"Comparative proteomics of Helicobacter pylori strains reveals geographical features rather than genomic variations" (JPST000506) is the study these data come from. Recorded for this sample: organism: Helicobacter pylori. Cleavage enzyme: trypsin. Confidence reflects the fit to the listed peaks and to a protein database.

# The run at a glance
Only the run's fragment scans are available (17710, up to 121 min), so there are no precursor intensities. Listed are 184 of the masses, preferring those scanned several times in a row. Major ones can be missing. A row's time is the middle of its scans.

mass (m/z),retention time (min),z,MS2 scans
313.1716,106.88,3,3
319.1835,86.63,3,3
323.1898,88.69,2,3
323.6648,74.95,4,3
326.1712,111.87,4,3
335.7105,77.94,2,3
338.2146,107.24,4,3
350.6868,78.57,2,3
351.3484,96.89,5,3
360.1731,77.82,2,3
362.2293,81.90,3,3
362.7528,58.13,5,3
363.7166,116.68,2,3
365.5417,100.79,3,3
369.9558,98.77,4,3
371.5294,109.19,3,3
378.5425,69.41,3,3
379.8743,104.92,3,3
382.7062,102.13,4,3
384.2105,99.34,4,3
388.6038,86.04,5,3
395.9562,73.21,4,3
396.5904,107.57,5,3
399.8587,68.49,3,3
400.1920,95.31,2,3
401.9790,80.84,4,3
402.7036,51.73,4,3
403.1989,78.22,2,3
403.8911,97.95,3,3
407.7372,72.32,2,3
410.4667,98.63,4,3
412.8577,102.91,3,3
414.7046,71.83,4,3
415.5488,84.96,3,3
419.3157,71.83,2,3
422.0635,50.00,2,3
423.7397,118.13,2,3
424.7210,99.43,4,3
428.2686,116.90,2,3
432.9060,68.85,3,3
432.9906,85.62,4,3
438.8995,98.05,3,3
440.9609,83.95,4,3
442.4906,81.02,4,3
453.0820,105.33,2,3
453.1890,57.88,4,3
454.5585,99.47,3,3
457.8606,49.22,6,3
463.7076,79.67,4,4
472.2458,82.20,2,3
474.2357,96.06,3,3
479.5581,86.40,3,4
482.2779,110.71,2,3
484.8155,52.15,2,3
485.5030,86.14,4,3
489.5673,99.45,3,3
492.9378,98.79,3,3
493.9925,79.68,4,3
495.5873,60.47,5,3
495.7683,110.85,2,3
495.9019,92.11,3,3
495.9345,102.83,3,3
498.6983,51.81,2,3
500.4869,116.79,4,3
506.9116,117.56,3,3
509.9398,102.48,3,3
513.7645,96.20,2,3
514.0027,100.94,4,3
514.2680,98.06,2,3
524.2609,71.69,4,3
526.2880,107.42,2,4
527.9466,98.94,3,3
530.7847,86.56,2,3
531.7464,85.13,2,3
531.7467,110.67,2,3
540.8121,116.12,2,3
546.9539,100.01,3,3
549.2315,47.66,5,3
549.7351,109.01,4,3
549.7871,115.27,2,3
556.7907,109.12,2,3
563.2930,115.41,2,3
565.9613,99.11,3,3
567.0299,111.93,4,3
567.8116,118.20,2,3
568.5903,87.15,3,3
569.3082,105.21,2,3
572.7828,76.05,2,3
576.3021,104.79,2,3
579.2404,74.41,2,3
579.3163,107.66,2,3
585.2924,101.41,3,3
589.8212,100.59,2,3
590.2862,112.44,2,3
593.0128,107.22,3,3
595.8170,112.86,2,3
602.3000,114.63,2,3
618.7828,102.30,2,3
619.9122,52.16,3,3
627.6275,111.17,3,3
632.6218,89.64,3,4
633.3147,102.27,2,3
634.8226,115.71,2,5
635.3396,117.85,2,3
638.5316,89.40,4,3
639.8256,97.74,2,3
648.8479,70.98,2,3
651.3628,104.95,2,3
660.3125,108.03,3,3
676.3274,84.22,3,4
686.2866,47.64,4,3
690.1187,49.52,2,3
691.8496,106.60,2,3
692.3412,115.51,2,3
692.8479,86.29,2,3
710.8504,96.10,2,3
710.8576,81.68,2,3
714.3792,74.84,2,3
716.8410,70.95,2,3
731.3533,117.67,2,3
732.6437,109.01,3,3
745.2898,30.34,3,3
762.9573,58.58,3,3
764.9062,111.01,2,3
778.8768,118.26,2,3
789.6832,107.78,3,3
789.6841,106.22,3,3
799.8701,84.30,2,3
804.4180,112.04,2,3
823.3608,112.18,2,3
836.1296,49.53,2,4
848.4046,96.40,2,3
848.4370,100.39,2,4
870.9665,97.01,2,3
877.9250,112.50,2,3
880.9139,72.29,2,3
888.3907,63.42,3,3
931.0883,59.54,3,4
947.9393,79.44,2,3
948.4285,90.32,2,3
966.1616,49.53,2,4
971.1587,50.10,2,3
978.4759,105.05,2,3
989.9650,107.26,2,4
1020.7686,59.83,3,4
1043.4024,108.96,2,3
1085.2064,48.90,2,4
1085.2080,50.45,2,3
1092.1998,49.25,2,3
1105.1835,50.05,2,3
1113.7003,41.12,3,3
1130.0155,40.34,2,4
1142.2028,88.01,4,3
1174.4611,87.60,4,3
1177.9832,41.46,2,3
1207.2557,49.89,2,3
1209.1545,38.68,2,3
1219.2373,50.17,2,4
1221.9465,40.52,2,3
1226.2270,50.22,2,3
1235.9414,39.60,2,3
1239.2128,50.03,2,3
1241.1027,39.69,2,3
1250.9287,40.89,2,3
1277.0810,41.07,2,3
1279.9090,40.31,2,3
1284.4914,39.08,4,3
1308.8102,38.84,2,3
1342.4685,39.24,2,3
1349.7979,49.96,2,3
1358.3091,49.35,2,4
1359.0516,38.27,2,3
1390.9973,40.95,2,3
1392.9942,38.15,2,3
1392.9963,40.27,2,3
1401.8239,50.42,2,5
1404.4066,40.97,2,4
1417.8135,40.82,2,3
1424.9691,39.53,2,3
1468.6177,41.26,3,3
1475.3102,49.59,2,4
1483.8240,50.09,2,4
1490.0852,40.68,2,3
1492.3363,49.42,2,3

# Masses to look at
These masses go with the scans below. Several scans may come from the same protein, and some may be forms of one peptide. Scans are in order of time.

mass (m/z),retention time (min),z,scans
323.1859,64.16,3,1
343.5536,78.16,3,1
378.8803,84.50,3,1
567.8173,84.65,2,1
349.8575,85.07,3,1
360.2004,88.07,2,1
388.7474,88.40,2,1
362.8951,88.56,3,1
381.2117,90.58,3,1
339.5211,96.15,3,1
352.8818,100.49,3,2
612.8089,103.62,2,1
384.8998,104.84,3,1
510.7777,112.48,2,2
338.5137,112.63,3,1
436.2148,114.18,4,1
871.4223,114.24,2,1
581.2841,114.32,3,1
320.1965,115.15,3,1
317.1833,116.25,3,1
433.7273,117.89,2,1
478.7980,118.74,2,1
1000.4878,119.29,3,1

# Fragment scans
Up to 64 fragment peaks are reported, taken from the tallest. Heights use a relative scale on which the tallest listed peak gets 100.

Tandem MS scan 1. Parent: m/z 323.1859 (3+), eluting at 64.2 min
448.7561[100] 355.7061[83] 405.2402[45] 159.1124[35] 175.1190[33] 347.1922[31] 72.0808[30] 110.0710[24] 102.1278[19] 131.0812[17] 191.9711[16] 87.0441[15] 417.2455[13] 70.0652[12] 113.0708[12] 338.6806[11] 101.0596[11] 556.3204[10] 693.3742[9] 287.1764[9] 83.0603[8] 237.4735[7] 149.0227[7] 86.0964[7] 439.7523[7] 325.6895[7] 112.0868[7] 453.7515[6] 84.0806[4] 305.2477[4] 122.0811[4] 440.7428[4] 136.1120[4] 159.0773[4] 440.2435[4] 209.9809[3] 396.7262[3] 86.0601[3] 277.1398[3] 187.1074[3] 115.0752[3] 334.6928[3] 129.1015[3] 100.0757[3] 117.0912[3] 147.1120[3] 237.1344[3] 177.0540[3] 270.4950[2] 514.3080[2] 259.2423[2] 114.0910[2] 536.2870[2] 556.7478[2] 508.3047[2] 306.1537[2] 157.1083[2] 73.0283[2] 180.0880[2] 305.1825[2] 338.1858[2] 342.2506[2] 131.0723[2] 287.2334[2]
Best match: ASVHRLER
Reliability: very high
From: Small ribosomal subunit protein bS1 (rpsA, P56008)
Explained peaks: {"imm V": 72.0808, "imm L/I": 86.0964, "imm H": 110.0710, "imm R-NH3": 112.0868, "a2": 131.0812, "y1-H2O": 157.1083, "b2": 159.0773, "internal-SV-CO": 159.1124, "y1": 175.1190, "internal-SV": 187.1074, "internal-VH": 237.1344, "y5^3": 237.4735, "y6^3": 270.4950, "y4^2": 287.1764, "y5-NH3^2": 347.1922, "y5^2": 355.7061, "y6-NH3^2": 396.7262, "y6^2": 405.2402, "y3": 417.2455, "y7-H2O^2": 439.7523, "y7-NH3^2": 440.2435, "y7-NH3^2 iso1": 440.7428, "y7^2": 448.7561, "y4-NH3": 556.3204, "y5-NH3": 693.3742}

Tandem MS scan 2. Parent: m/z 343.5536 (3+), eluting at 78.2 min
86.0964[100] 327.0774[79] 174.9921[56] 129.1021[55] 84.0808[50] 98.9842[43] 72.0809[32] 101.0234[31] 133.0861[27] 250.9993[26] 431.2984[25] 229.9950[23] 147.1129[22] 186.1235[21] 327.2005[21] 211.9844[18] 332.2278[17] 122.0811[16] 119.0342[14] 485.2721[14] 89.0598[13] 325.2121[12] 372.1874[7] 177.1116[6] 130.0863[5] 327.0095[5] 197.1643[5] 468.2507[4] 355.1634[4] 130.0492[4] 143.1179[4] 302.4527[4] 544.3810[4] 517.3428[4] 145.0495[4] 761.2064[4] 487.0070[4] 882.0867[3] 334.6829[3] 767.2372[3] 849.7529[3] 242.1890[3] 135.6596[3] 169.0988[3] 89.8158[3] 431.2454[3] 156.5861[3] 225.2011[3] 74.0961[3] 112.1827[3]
Best match: KNELIVGKK
Reliability: very high
From: tRNA-specific 2-thiouridylase MnmA (mnmA, Q9ZJQ0)
Explained peaks: {"imm V": 72.0809, "imm K-NH3": 84.0808, "imm L/I": 86.0964, "y1-H2O": 129.1021, "y1-NH3": 130.0863, "y1": 147.1129, "y3": 332.2278, "b3-NH3": 355.1634, "b3": 372.1874, "y4": 431.2984, "b4": 485.2721, "y5": 544.3810}

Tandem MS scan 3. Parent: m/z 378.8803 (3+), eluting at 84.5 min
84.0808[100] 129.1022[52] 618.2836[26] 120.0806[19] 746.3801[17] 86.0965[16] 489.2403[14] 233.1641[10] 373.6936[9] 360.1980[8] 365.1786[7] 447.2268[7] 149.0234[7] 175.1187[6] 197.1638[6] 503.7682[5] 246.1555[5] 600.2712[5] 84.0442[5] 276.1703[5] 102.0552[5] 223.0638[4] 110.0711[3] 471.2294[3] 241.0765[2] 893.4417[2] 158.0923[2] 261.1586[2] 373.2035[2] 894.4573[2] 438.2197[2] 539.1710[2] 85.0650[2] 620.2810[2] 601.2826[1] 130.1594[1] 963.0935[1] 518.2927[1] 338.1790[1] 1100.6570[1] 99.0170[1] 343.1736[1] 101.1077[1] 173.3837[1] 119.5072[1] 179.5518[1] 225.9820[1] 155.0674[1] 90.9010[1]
Best match: KLFKEENAR
Reliability: very high
From: Bifunctional DNA-directed RNA polymerase subunit beta-beta' (rpoBC, O25806)
Explained peaks: {"imm E-H2O": 84.0442, "imm K-NH3": 84.0808, "imm L/I": 86.0965, "a1": 101.1077, "imm E": 102.0552, "imm F": 120.0806, "y1-NH3": 158.0923, "y1": 175.1187, "internal-LF-CO": 233.1641, "y2": 246.1555, "internal-LF": 261.1586, "internal-FK": 276.1703, "y3-NH3": 343.1736, "y3": 360.1980, "y6-NH3^2": 365.1786, "prec-NH3^3": 373.2035, "y6^2": 373.6936, "y7-H2O^2": 438.2197, "y7^2": 447.2268, "y4-H2O": 471.2294, "y4": 489.2403, "y8^2": 503.7682, "internal-LFKE": 518.2927, "y5-H2O": 600.2712, "y5": 618.2836, "y6": 746.3801, "y7": 893.4417}

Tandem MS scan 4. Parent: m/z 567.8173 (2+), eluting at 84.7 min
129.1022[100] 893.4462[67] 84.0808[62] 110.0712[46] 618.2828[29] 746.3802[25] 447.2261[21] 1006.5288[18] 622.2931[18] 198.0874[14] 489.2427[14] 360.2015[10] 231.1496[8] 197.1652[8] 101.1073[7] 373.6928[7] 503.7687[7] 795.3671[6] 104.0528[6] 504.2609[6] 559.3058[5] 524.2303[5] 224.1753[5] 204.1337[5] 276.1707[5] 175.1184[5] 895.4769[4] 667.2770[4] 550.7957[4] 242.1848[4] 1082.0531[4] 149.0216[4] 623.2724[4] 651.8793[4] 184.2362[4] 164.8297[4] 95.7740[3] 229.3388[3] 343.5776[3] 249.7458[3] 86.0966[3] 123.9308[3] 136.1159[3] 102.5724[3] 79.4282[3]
Same neutral mass as scan 3, in a different charge state and at about the same time. Shared peaks include scan 3's y3, y4, y5, y6, y6^2, y7, y7^2 and y8^2.
Best match: KLFKEENAR
Reliability: very high
From: Bifunctional DNA-directed RNA polymerase subunit beta-beta' (rpoBC, O25806)
Explained peaks: {"imm K-NH3": 84.0808, "imm L/I": 86.0966, "a1": 101.1073, "y1": 175.1184, "b2-H2O": 224.1753, "b2": 242.1848, "y3": 360.2015, "y6^2": 373.6928, "y7^2": 447.2261, "y4": 489.2427, "y8^2": 503.7687, "prec-NH3^2": 559.3058, "y5": 618.2828, "y6": 746.3802, "y7": 893.4462, "y8": 1006.5288}

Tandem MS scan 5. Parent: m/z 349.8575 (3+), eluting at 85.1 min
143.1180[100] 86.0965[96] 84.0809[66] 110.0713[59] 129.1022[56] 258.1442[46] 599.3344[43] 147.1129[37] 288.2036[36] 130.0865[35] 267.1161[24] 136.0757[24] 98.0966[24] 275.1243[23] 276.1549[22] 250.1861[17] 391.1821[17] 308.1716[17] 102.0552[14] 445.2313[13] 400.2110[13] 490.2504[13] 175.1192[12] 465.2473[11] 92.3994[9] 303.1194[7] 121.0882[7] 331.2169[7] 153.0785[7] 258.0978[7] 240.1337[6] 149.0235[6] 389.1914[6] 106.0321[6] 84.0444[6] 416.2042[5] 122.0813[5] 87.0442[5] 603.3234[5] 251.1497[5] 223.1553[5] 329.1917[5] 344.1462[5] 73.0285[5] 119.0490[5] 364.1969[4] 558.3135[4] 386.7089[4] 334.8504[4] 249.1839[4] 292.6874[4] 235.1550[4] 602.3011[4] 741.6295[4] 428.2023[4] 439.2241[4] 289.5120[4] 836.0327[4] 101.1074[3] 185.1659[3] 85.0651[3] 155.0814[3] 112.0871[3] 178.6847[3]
Best match: [+57.0215]-LHHLVDEK
Reliability: very low
Close rivals: LH[+57.0215]HLVDEK, very low; LHH[+57.0215]LVDEK, very low
From: Bifunctional DNA-directed RNA polymerase subunit beta-beta' (rpoBC, O25806), if the peptide is right
Explained peaks under the best match: {"imm E-H2O": 84.0444, "imm K-NH3": 84.0809, "imm L/I": 86.0965, "imm K": 101.1074, "imm E": 102.0552, "imm H": 110.0713, "y1-H2O": 129.1022, "y1-NH3": 130.0865, "a1": 143.1180, "y1": 147.1129, "internal-HL-CO": 223.1553, "internal-HL": 251.1497, "y2-H2O": 258.1442, "internal-HH": 275.1243, "y2": 276.1549, "b2": 308.1716, "b5^2": 329.1917, "internal-VDE": 344.1462, "b6^2": 386.7089, "y3": 391.1821, "b3": 445.2313, "internal-HLVD": 465.2473, "y4": 490.2504, "b4": 558.3135}

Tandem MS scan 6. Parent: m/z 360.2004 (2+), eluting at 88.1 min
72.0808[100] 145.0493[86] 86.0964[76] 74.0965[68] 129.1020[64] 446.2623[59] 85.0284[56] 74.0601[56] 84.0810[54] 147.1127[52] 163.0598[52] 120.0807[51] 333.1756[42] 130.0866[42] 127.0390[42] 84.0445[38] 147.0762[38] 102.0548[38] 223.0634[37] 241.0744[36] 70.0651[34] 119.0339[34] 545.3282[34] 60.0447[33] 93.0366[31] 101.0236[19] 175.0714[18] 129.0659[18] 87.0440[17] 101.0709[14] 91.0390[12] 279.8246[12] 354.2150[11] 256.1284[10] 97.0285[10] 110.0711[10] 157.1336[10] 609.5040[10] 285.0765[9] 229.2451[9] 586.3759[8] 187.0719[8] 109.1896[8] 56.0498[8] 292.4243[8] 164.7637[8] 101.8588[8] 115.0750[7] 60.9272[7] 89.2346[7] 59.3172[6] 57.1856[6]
Best match: SSVLGEK
Reliability: high
From: ABC transporter permease (EC574_00550, A0A0L6D7V0)
Explained peaks: {"a1": 60.0447, "imm V": 72.0808, "imm E-H2O": 84.0445, "imm K-NH3": 84.0810, "imm L/I": 86.0964, "imm E": 102.0548, "y1-H2O": 129.1020, "y1-NH3": 130.0866, "a2": 147.0762, "y1": 147.1127, "b2": 175.0714, "b3-H2O": 256.1284, "y3": 333.1756, "y4": 446.2623, "y5": 545.3282}

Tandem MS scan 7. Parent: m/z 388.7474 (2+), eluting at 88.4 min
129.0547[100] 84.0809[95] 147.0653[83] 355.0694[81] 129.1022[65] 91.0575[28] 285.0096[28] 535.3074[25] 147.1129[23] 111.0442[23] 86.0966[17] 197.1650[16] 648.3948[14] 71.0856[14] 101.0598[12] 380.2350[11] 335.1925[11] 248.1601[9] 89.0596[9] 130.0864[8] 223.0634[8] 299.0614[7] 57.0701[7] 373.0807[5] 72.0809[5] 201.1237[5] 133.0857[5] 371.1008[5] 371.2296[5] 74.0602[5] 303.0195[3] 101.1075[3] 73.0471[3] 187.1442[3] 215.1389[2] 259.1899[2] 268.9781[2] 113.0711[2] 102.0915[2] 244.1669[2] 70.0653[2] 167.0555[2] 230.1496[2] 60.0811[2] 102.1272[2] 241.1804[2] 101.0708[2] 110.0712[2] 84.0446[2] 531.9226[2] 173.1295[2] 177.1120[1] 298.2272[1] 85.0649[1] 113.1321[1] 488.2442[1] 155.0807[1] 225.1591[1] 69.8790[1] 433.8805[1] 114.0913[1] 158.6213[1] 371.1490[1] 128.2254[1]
Best match: KISLSTK
Reliability: very high
From: a variant or close relative of Small ribosomal subunit protein bS1 (rpsA, P56008)
Explained peaks: {"imm T": 74.0602, "imm K-NH3": 84.0809, "imm L/I": 86.0966, "a1": 101.1075, "y1-H2O": 129.1022, "y1-NH3": 130.0864, "y1": 147.1129, "b2-NH3": 225.1591, "y2-H2O": 230.1496, "y2": 248.1601, "y3": 335.1925, "prec-NH3^2": 380.2350, "y5": 535.3074, "y6": 648.3948}

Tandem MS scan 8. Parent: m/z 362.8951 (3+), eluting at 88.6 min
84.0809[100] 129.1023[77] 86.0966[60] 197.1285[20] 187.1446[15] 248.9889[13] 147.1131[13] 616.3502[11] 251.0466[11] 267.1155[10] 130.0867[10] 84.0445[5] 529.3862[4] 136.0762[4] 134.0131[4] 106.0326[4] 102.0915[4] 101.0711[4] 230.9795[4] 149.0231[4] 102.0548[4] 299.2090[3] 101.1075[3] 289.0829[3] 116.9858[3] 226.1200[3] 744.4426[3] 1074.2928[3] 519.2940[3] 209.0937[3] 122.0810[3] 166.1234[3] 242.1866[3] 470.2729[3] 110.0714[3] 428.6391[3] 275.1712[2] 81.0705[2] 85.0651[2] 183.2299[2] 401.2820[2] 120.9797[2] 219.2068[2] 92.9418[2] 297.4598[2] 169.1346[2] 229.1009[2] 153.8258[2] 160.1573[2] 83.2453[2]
Best match: KTIKPMLQK
Reliability: high
From: Efflux RND transporter permease subunit HefC (hefC, A0A7K1P0W8)
Explained peaks: {"imm Q-NH3": 84.0445, "imm K-NH3": 84.0809, "imm L/I": 86.0966, "imm Q": 101.0711, "a1": 101.1075, "y1-H2O": 129.1023, "y1-NH3": 130.0867, "y1": 147.1131, "y2": 275.1712, "y4": 519.2940, "y5": 616.3502, "y6": 744.4426}

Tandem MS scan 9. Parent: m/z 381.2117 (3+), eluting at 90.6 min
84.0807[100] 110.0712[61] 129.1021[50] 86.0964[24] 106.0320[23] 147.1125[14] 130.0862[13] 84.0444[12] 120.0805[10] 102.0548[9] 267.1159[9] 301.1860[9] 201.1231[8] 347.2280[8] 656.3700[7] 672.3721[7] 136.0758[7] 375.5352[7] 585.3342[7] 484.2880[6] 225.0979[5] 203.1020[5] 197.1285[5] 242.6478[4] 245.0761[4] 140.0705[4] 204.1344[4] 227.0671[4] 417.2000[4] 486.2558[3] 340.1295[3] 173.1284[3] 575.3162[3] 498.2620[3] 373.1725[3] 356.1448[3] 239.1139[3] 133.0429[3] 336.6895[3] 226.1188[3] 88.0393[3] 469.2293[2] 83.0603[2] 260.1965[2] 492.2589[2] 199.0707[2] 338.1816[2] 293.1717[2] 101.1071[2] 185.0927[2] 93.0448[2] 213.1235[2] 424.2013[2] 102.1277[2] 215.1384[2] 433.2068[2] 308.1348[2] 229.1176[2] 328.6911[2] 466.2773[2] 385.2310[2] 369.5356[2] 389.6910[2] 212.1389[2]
Best match: KEDLATHSLK
Reliability: very high
From: tRNA-specific 2-thiouridylase MnmA (mnmA, Q9ZJQ0)
Explained peaks: {"imm E-H2O": 84.0444, "imm K-NH3": 84.0807, "imm L/I": 86.0964, "imm D": 88.0393, "a1": 101.1071, "imm E": 102.0548, "imm H": 110.0712, "y1-H2O": 129.1021, "y1-NH3": 130.0862, "y1": 147.1125, "y4^2": 242.6478, "y2": 260.1965, "y5^2": 293.1717, "y6^2": 328.6911, "internal-HSL": 338.1816, "y3": 347.2280, "b3-NH3": 356.1448, "b3": 373.1725, "prec-NH3^3": 375.5352, "y7^2": 385.2310, "b7-NH3^2": 389.6910, "b8-NH3^2": 433.2068, "y4-H2O": 466.2773, "b4-NH3": 469.2293, "y4": 484.2880, "b4": 486.2558, "b9^2": 498.2620, "y5": 585.3342, "y6": 656.3700}

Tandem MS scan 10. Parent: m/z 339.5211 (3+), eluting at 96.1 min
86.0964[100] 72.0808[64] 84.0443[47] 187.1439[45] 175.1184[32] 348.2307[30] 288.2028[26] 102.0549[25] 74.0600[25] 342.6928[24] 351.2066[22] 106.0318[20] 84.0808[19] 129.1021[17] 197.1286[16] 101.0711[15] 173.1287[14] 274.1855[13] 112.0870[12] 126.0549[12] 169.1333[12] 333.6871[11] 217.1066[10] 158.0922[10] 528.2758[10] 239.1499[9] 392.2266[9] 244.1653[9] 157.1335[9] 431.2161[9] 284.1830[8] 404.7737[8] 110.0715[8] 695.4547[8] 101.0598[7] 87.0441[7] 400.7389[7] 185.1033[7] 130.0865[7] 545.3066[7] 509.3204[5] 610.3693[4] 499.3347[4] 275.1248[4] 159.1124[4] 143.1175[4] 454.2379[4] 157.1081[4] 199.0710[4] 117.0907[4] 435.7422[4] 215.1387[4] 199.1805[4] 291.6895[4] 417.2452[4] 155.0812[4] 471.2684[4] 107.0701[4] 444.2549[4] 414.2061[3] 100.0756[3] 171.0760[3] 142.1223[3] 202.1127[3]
Best match: ESVRQELR
Reliability: very high
From: Mechanosensitive ion channel family protein (BIZ48_00830, A0A1Q9JBC8)
Explained peaks: {"imm V": 72.0808, "imm E-H2O": 84.0443, "imm L/I": 86.0964, "imm Q": 101.0711, "a1": 102.0549, "imm R-NH3": 112.0870, "y1-H2O": 157.1081, "y1-NH3": 158.0922, "y1": 175.1184, "b2-H2O": 199.0710, "y2": 288.2028, "y5-NH3^2": 342.6928, "y5^2": 351.2066, "y6-NH3^2": 392.2266, "y6^2": 400.7389, "internal-RQE": 414.2061, "y3": 417.2452, "y7-NH3^2": 435.7422, "y7^2": 444.2549, "b4-H2O": 454.2379, "internal-SVRQ": 471.2684, "y4-NH3": 528.2758, "y4": 545.3066}

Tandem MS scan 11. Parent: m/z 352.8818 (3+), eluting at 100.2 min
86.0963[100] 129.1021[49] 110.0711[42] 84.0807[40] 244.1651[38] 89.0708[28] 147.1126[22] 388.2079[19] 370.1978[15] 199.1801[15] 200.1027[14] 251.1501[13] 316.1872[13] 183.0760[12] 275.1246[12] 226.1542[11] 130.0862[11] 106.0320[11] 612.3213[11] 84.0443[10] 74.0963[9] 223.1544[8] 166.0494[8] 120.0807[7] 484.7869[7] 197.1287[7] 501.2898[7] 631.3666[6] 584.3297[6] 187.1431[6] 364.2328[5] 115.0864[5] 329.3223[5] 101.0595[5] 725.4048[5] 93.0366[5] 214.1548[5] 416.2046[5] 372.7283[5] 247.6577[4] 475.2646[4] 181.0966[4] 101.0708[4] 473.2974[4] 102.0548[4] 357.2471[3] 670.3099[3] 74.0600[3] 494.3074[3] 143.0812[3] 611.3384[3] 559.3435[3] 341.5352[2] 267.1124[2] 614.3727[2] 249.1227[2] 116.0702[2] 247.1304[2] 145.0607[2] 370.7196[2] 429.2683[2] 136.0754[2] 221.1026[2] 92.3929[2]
Best match: AQIIHHIPK
Reliability: moderate
Explained peaks: {"y1^2": 74.0600, "imm Q-NH3": 84.0443, "imm K-NH3": 84.0807, "imm L/I": 86.0963, "imm Q": 101.0708, "imm H": 110.0711, "y1-H2O": 129.1021, "y1-NH3": 130.0862, "y1": 147.1126, "b2-NH3": 183.0760, "b2": 200.1027, "internal-IH-CO": 223.1544, "y2-H2O": 226.1542, "y2": 244.1651, "internal-HH-CO": 247.1304, "y4^2": 247.6577, "internal-IH": 251.1501, "internal-HH": 275.1246, "y5^2": 316.1872, "y3": 357.2471, "internal-IIH": 364.2328, "y6^2": 372.7283, "internal-IHH": 388.2079, "y7^2": 429.2683, "y8-NH3^2": 484.7869, "y4": 494.3074, "internal-IIHH": 501.2898, "y5": 631.3666}

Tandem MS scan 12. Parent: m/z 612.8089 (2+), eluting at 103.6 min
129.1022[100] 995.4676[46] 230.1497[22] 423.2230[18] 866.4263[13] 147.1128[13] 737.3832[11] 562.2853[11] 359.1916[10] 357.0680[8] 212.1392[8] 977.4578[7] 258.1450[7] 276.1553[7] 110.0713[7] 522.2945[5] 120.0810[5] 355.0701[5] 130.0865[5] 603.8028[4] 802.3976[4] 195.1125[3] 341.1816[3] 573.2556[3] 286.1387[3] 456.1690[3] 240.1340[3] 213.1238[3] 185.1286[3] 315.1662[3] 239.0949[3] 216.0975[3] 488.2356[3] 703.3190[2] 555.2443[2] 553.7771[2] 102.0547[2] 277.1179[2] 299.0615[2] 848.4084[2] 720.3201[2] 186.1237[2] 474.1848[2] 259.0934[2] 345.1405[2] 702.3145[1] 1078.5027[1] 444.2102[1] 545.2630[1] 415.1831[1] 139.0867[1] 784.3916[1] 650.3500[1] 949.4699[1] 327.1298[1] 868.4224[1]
Best match: TKEESQVFEK
Reliability: very high
From: a variant or close relative of Phosphoenolpyruvate synthase (ppsA, P56070)
Explained peaks: {"imm E": 102.0547, "imm F": 120.0810, "y1-H2O": 129.1022, "y1-NH3": 130.0865, "y1": 147.1128, "b2-H2O": 212.1392, "b2-NH3": 213.1238, "internal-SQ": 216.0975, "b2": 230.1497, "y2-H2O": 258.1450, "internal-EE": 259.0934, "y2": 276.1553, "internal-FE": 277.1179, "internal-SQV": 315.1662, "internal-ESQ-H2O": 327.1298, "b3-H2O": 341.1816, "internal-ESQ": 345.1405, "b3": 359.1916, "y3": 423.2230, "internal-ESQV": 444.2102, "internal-EESQ": 474.1848, "b4": 488.2356, "y4": 522.2945, "y9-NH3^2": 553.7771, "y9^2": 562.2853, "prec-H2O^2": 603.8028, "y5": 650.3500, "b6": 703.3190, "y6": 737.3832, "b7": 802.3976, "y7-H2O": 848.4084, "y7": 866.4263, "b8": 949.4699, "y8-H2O": 977.4578, "y8": 995.4676, "b9": 1078.5027}

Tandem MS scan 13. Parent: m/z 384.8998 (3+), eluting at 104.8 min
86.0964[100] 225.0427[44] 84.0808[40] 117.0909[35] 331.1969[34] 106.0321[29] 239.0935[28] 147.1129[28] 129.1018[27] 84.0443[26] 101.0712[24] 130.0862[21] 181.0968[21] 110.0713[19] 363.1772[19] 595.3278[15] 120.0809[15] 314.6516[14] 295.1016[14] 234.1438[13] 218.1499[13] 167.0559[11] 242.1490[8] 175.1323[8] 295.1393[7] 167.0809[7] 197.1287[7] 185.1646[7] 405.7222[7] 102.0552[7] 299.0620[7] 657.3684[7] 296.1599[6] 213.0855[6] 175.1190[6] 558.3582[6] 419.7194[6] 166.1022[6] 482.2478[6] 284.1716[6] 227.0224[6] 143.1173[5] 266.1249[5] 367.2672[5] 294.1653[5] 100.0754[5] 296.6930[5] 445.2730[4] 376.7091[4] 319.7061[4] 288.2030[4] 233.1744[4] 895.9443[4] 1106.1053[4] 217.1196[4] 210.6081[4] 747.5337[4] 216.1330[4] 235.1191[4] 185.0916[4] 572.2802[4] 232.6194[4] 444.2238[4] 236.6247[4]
Best match: RHTSLIQVAK
Reliability: high
From: Regulatory protein DniR (dniR, A0A377IUM5)
Explained peaks: {"imm Q-NH3": 84.0443, "imm K-NH3": 84.0808, "imm L/I": 86.0964, "imm Q": 101.0712, "imm H": 110.0713, "y1-H2O": 129.1018, "y1-NH3": 130.0862, "y1": 147.1129, "y2": 218.1499, "b4-H2O^2": 232.6194, "b2": 294.1653, "y4": 445.2730, "b4": 482.2478, "y5": 558.3582, "b5": 595.3278}

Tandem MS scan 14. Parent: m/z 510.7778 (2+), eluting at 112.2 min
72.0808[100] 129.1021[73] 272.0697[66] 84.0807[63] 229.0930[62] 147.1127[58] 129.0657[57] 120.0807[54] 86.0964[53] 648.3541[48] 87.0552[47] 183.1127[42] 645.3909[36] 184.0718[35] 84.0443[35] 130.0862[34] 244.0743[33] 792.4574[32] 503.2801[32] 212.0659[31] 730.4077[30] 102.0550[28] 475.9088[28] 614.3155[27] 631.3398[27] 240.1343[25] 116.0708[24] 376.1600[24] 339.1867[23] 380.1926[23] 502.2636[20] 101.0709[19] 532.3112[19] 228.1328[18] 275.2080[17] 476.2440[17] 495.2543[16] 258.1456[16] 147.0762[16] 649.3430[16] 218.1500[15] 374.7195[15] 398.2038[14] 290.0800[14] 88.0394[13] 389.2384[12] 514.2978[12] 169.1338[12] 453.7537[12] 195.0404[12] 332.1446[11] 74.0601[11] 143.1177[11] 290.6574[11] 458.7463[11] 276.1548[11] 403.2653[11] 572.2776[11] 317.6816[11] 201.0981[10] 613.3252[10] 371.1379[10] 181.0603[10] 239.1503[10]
Best match: NNFLEQKK
Reliability: very high
From: Bifunctional DNA-directed RNA polymerase subunit beta-beta' (rpoBC, O25806)
Explained peaks: {"imm E-H2O": 84.0443, "imm K-NH3": 84.0807, "imm L/I": 86.0964, "a1": 87.0552, "imm Q": 101.0709, "imm E": 102.0550, "imm F": 120.0807, "y1-H2O": 129.1021, "y1-NH3": 130.0862, "y1": 147.1127, "a2": 201.0981, "b2-NH3": 212.0659, "b2": 229.0930, "y4-NH3^2": 258.1456, "y2": 275.2080, "b3": 376.1600, "y3": 403.2653, "y7^2": 453.7537, "prec-NH3^2": 502.2636, "y4-H2O": 514.2978, "y4": 532.3112, "y5": 645.3909, "y6": 792.4574}

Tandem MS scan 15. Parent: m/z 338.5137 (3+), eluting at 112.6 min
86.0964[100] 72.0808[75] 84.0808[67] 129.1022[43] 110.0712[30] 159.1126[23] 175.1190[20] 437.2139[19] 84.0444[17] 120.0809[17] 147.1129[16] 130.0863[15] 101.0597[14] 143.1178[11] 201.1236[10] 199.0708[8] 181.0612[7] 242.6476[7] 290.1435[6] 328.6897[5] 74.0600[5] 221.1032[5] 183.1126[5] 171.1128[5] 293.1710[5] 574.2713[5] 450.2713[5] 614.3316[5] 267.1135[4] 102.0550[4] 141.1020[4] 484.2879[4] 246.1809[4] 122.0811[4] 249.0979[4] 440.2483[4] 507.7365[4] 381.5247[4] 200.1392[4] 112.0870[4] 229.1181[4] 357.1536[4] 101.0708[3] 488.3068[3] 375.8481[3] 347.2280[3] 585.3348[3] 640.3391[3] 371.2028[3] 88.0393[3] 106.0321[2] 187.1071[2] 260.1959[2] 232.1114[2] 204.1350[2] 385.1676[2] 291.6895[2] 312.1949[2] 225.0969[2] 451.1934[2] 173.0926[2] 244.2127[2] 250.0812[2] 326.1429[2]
Relative to scan 9, this peptide measures about 128.09 Da lighter. Recurring here: that scan's y1, y2, y3, y4, y4^2, y5, y5^2 and y6^2.
Best match: EDLATHSLK
Reliability: very high
From: tRNA-specific 2-thiouridylase MnmA (mnmA, Q9ZJQ0)
Explained peaks: {"y1^2": 74.0600, "imm E-H2O": 84.0444, "imm K-NH3": 84.0808, "imm L/I": 86.0964, "imm D": 88.0393, "a1": 102.0550, "imm H": 110.0712, "y1-H2O": 129.1022, "y1-NH3": 130.0863, "y1": 147.1129, "y4^2": 242.6476, "y2": 260.1959, "y5^2": 293.1710, "internal-THS": 326.1429, "y6^2": 328.6897, "y3": 347.2280, "y4": 484.2879, "y5": 585.3348}

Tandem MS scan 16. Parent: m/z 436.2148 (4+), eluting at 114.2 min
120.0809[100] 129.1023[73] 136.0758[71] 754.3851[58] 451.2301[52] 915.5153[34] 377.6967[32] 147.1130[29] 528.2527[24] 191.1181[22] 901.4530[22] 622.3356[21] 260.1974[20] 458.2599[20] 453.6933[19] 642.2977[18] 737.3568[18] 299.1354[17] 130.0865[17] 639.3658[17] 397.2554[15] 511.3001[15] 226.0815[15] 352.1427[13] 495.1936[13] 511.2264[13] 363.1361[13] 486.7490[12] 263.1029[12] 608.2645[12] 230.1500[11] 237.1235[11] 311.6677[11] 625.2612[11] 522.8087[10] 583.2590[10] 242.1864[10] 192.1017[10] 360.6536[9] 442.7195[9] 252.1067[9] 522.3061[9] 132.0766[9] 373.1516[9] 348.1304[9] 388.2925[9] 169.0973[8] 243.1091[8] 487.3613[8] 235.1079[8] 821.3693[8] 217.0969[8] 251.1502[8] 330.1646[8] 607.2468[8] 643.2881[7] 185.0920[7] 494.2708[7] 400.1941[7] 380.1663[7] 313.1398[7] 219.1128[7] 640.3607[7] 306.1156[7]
Best match: NQRENQAFDQNHLK
Reliability: moderate
Explained peaks: {"imm F": 120.0809, "y1-H2O": 129.1023, "y1-NH3": 130.0865, "y1": 147.1130, "internal-AF-CO": 191.1181, "internal-AF": 219.1128, "b2-NH3": 226.0815, "internal-FD-CO": 235.1079, "y2-H2O": 242.1864, "b2": 243.1091, "internal-HL": 251.1502, "y2": 260.1974, "internal-FD": 263.1029, "y5-NH3^2": 311.6677, "b5-NH3^2": 313.1398, "y6^2": 377.6967, "internal-QNH": 380.1663, "y3": 397.2554, "internal-REN": 400.1941, "y7-NH3^2": 442.7195, "y7^2": 451.2301, "y8^2": 486.7490, "y4-NH3": 494.2708, "internal-DQNH": 495.1936, "b4-NH3": 511.2264, "y4": 511.3001, "b4": 528.2527, "y5-NH3": 622.3356, "b5": 642.2977, "y6-NH3": 737.3568, "y6": 754.3851, "y7": 901.4530}

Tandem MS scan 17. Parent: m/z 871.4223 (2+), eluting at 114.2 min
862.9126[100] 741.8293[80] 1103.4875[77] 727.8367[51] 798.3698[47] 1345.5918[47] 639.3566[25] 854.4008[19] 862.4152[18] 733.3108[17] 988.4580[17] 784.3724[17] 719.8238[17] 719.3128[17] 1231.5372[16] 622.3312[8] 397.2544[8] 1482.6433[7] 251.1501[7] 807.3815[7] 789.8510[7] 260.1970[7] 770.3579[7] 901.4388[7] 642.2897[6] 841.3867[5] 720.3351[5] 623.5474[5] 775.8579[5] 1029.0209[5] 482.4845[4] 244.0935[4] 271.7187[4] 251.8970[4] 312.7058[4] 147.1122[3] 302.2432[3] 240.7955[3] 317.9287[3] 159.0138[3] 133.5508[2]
Best match: NQRENQAFDQNHLK
Reliability: moderate
Explained peaks: {"y1": 147.1122, "internal-EN": 244.0935, "internal-HL": 251.1501, "y2": 260.1970, "y3": 397.2544, "y5-NH3": 622.3312, "y5": 639.3566, "b5": 642.2897, "b12-NH3^2": 733.3108, "b12^2": 741.8293, "b6": 770.3579, "b13-NH3^2": 789.8510, "b13^2": 798.3698, "b7": 841.3867, "prec-H2O^2": 862.4152, "prec-NH3^2": 862.9126, "y7": 901.4388, "b8": 988.4580, "b9": 1103.4875, "b10": 1231.5372, "b11": 1345.5918, "b12": 1482.6433}

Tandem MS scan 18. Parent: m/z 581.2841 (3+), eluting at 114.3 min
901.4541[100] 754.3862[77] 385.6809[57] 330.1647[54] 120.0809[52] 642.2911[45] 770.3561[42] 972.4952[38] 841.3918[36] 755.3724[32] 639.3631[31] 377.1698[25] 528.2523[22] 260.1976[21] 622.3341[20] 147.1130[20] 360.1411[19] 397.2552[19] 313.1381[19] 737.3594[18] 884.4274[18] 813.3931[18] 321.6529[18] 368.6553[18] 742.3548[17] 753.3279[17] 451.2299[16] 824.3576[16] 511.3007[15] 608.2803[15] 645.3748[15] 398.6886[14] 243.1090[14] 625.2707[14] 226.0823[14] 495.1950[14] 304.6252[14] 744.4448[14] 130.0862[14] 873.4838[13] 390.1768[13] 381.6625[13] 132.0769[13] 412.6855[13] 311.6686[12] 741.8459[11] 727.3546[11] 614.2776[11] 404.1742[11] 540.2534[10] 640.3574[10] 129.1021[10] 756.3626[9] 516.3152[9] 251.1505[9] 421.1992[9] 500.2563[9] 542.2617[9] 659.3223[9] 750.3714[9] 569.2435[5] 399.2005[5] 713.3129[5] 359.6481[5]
Best match: NQRENQAFDQNHLK
Reliability: moderate
Explained peaks: {"imm F": 120.0809, "y1-H2O": 129.1021, "y1-NH3": 130.0862, "y1": 147.1130, "b2-NH3": 226.0823, "b2": 243.1090, "internal-HL": 251.1505, "y2": 260.1976, "y5-NH3^2": 311.6686, "b5-NH3^2": 313.1381, "b5^2": 321.6529, "b6-NH3^2": 377.1698, "b6^2": 385.6809, "y3": 397.2552, "b7-NH3^2": 412.6855, "b7^2": 421.1992, "y7^2": 451.2299, "internal-DQNH": 495.1950, "a4": 500.2563, "y4": 511.3007, "b4": 528.2523, "y9-NH3^2": 542.2617, "y5-NH3": 622.3341, "b5-NH3": 625.2707, "y5": 639.3631, "b5": 642.2911, "y6-NH3": 737.3594, "a6": 742.3548, "y12^2": 750.3714, "b6-NH3": 753.3279, "y6": 754.3862, "b6": 770.3561, "a7": 813.3931, "b7-NH3": 824.3576, "b7": 841.3918, "y7-NH3": 884.4274, "y7": 901.4541, "y8": 972.4952}

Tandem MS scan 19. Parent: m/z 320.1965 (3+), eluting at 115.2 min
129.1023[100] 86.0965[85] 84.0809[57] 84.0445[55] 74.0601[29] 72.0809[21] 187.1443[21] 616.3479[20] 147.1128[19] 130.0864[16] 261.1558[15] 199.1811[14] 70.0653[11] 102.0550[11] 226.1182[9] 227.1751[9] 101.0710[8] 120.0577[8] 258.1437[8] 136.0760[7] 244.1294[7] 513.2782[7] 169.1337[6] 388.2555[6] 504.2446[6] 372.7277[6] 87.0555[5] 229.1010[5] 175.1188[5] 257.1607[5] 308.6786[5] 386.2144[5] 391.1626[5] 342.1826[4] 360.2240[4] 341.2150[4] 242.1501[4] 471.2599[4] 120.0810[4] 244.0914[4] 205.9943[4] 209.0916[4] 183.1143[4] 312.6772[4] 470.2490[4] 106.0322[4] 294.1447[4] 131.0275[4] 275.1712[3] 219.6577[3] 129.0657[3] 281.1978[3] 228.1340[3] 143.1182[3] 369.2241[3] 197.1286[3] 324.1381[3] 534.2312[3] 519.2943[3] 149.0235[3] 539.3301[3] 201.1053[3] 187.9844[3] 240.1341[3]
Compared with scan 8, the neutral mass is about 128.10 Da lighter. Recurring here: scan 8's y1, y2, y4 and y5.
Best match: TIKPMLQK
Reliability: very high
From: Efflux RND transporter permease subunit HefC (hefC, A0A7K1P0W8)
Explained peaks: {"imm P": 70.0653, "y1^2": 74.0601, "imm Q-NH3": 84.0445, "imm K-NH3": 84.0809, "imm L/I": 86.0965, "imm Q": 101.0710, "y1-H2O": 129.1023, "y1-NH3": 130.0864, "y1": 147.1128, "a2": 187.1443, "b2-H2O": 197.1286, "y2-H2O": 257.1607, "y2-NH3": 258.1437, "y2": 275.1712, "y5^2": 308.6786, "internal-PML": 342.1826, "y6^2": 372.7277, "y3": 388.2555, "y4": 519.2943, "y5": 616.3479}

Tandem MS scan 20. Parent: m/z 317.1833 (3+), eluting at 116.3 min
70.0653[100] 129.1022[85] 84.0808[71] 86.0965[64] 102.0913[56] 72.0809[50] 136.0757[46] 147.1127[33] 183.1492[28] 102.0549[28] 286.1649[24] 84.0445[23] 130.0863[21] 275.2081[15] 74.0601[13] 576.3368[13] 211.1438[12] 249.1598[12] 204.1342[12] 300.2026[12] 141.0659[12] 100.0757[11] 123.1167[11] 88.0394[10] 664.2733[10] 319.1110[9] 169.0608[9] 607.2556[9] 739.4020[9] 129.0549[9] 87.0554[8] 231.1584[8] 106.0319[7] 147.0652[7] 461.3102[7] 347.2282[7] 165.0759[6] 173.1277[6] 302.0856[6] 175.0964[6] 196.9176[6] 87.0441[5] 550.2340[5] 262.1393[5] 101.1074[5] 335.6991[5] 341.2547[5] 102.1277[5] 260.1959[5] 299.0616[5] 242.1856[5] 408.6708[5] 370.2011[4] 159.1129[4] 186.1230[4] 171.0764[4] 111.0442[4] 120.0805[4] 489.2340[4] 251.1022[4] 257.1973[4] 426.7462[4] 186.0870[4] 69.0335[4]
Best match: PLYDSVKK
Reliability: very high
From: a variant or close relative of Enoyl-[acyl-carrier-protein] reductase [NADH] FabI (fabI, O24990)
Explained peaks: {"imm P": 70.0653, "imm V": 72.0809, "y1^2": 74.0601, "imm K-NH3": 84.0808, "imm L/I": 86.0965, "imm D": 88.0394, "imm K": 101.1074, "y1-H2O": 129.1022, "y1-NH3": 130.0863, "imm Y": 136.0757, "y1": 147.1127, "a2": 183.1492, "b2": 211.1438, "y4^2": 231.1584, "y2-H2O": 257.1973, "y2": 275.2081, "y6^2": 370.2011, "y7^2": 426.7462, "y4": 461.3102, "b4": 489.2340, "y5": 576.3368, "y6": 739.4020}

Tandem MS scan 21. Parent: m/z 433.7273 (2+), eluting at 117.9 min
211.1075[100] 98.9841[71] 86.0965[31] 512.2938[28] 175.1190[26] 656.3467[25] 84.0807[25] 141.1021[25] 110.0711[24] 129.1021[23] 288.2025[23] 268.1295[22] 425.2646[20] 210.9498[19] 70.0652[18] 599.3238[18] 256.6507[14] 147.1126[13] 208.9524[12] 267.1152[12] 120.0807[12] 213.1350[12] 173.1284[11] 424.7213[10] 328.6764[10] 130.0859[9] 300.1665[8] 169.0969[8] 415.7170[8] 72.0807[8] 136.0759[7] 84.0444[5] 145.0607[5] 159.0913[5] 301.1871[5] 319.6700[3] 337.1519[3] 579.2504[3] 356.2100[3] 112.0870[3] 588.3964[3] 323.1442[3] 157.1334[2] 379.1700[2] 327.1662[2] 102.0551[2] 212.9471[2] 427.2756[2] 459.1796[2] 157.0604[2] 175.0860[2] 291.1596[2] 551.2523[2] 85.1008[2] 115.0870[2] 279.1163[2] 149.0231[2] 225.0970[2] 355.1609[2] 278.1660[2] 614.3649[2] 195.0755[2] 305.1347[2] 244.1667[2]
Best match: IN[-17.0265]GSSHLR
Reliability: moderate
From: ABC transporter permease (EC574_00550, A0A0L6D7V0), if the peptide is right
Explained peaks: {"imm L/I": 86.0965, "imm H": 110.0711, "imm R-NH3": 112.0870, "internal-GS": 145.0607, "y1": 175.1190, "b2": 211.1075, "internal-SH": 225.0970, "y4^2": 256.6507, "b3": 268.1295, "y2": 288.2025, "y5-H2O^2": 291.1596, "y5^2": 300.1665, "y6-H2O^2": 319.6700, "a4": 327.1662, "y6^2": 328.6764, "b4-H2O": 337.1519, "b4": 355.1609, "prec-H2O^2": 424.7213, "y3": 425.2646, "y4": 512.2938, "b6": 579.2504, "y5": 599.3238, "y6": 656.3467}

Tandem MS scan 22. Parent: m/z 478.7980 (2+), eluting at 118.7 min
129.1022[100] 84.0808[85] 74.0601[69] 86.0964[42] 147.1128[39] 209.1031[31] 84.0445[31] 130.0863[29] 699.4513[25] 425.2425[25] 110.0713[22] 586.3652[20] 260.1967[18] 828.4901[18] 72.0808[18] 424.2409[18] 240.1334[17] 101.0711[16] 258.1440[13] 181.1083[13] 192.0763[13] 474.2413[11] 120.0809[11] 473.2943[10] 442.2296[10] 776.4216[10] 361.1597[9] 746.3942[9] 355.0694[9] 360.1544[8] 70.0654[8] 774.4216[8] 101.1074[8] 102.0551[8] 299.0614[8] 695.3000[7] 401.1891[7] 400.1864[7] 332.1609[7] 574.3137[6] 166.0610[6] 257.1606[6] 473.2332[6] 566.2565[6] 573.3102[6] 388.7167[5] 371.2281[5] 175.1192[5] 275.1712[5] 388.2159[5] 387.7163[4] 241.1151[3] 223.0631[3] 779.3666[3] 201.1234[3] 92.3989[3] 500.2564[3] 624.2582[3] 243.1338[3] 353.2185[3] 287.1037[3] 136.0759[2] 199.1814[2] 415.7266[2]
Best match: KEIILQGR
Reliability: high
From: Phosphoenolpyruvate synthase (ppsA, P56070)
Explained peaks: {"imm E-H2O": 84.0445, "imm K-NH3": 84.0808, "imm L/I": 86.0964, "imm Q": 101.0711, "a1": 101.1074, "imm E": 102.0551, "y1": 175.1192, "b2-H2O": 240.1334, "b2-NH3": 241.1151, "b2": 258.1440, "b3-H2O": 353.2185, "b3": 371.2281, "y5": 586.3652, "y6": 699.4513, "y7": 828.4901}

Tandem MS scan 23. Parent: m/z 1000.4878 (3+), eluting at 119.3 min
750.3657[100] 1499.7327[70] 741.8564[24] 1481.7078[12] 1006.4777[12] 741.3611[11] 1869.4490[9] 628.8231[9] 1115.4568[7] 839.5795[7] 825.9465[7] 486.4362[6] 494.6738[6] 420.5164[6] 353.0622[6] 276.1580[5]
Best match: unknown

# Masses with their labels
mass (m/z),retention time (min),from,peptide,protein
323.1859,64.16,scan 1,ASVHRLER,rpsA
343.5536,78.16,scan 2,KNELIVGKK,mnmA
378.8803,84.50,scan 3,KLFKEENAR,rpoBC
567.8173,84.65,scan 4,KLFKEENAR,rpoBC
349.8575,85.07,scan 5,[+57.0215]-LHHLVDEK (only a guess),"rpoBC, if the peptide is right"
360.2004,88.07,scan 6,SSVLGEK,ABC transporter permease (A0A0L6D7V0)
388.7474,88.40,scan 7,KISLSTK,a variant or close relative of rpsA
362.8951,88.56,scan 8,KTIKPMLQK,hefC
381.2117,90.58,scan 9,KEDLATHSLK,mnmA
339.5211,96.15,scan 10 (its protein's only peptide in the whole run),ESVRQELR,Mechanosensitive ion channel family protein (A0A1Q9JBC8) (rests on one peptide)
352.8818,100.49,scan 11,AQIIHHIPK (uncertain),-
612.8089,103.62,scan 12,TKEESQVFEK,a variant or close relative of ppsA
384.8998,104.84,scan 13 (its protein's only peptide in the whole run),RHTSLIQVAK,dniR (rests on one peptide)
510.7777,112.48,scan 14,NNFLEQKK,rpoBC
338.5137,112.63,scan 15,EDLATHSLK,mnmA
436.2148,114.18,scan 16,NQRENQAFDQNHLK (uncertain),-
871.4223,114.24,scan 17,NQRENQAFDQNHLK (uncertain),-
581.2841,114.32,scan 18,NQRENQAFDQNHLK (uncertain),-
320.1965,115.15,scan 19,TIKPMLQK,hefC
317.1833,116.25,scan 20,PLYDSVKK,a variant or close relative of fabI
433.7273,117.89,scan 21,IN[-17.0265]GSSHLR (uncertain),"ABC transporter permease (A0A0L6D7V0), if the peptide is right"
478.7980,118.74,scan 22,KEIILQGR,ppsA
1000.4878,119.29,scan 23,unlabelled,-

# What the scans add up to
- Scans 1 and 7: 2 peptides of Small ribosomal subunit protein bS1 (rpsA, P56008) or of its close relatives.
- Scans 2, 9 and 15: 3 peptides of tRNA-specific 2-thiouridylase MnmA (mnmA, Q9ZJQ0). These scans cover residues 256-273 of its 342 residues.
- Scans 3, 4 and 14: 2 peptides of Bifunctional DNA-directed RNA polymerase subunit beta-beta' (rpoBC, O25806). These scans cover residues 1044-1051 and 2793-2801 of its 2890 residues. Scan 5 may belong here too.
- Scans 8 and 19: 2 peptides of Efflux RND transporter permease subunit HefC (hefC, A0A7K1P0W8). These scans cover residues 156-164 of its 1026 residues.
- Scans 12 and 22: 2 peptides of Phosphoenolpyruvate synthase (ppsA, P56070) or of its close relatives.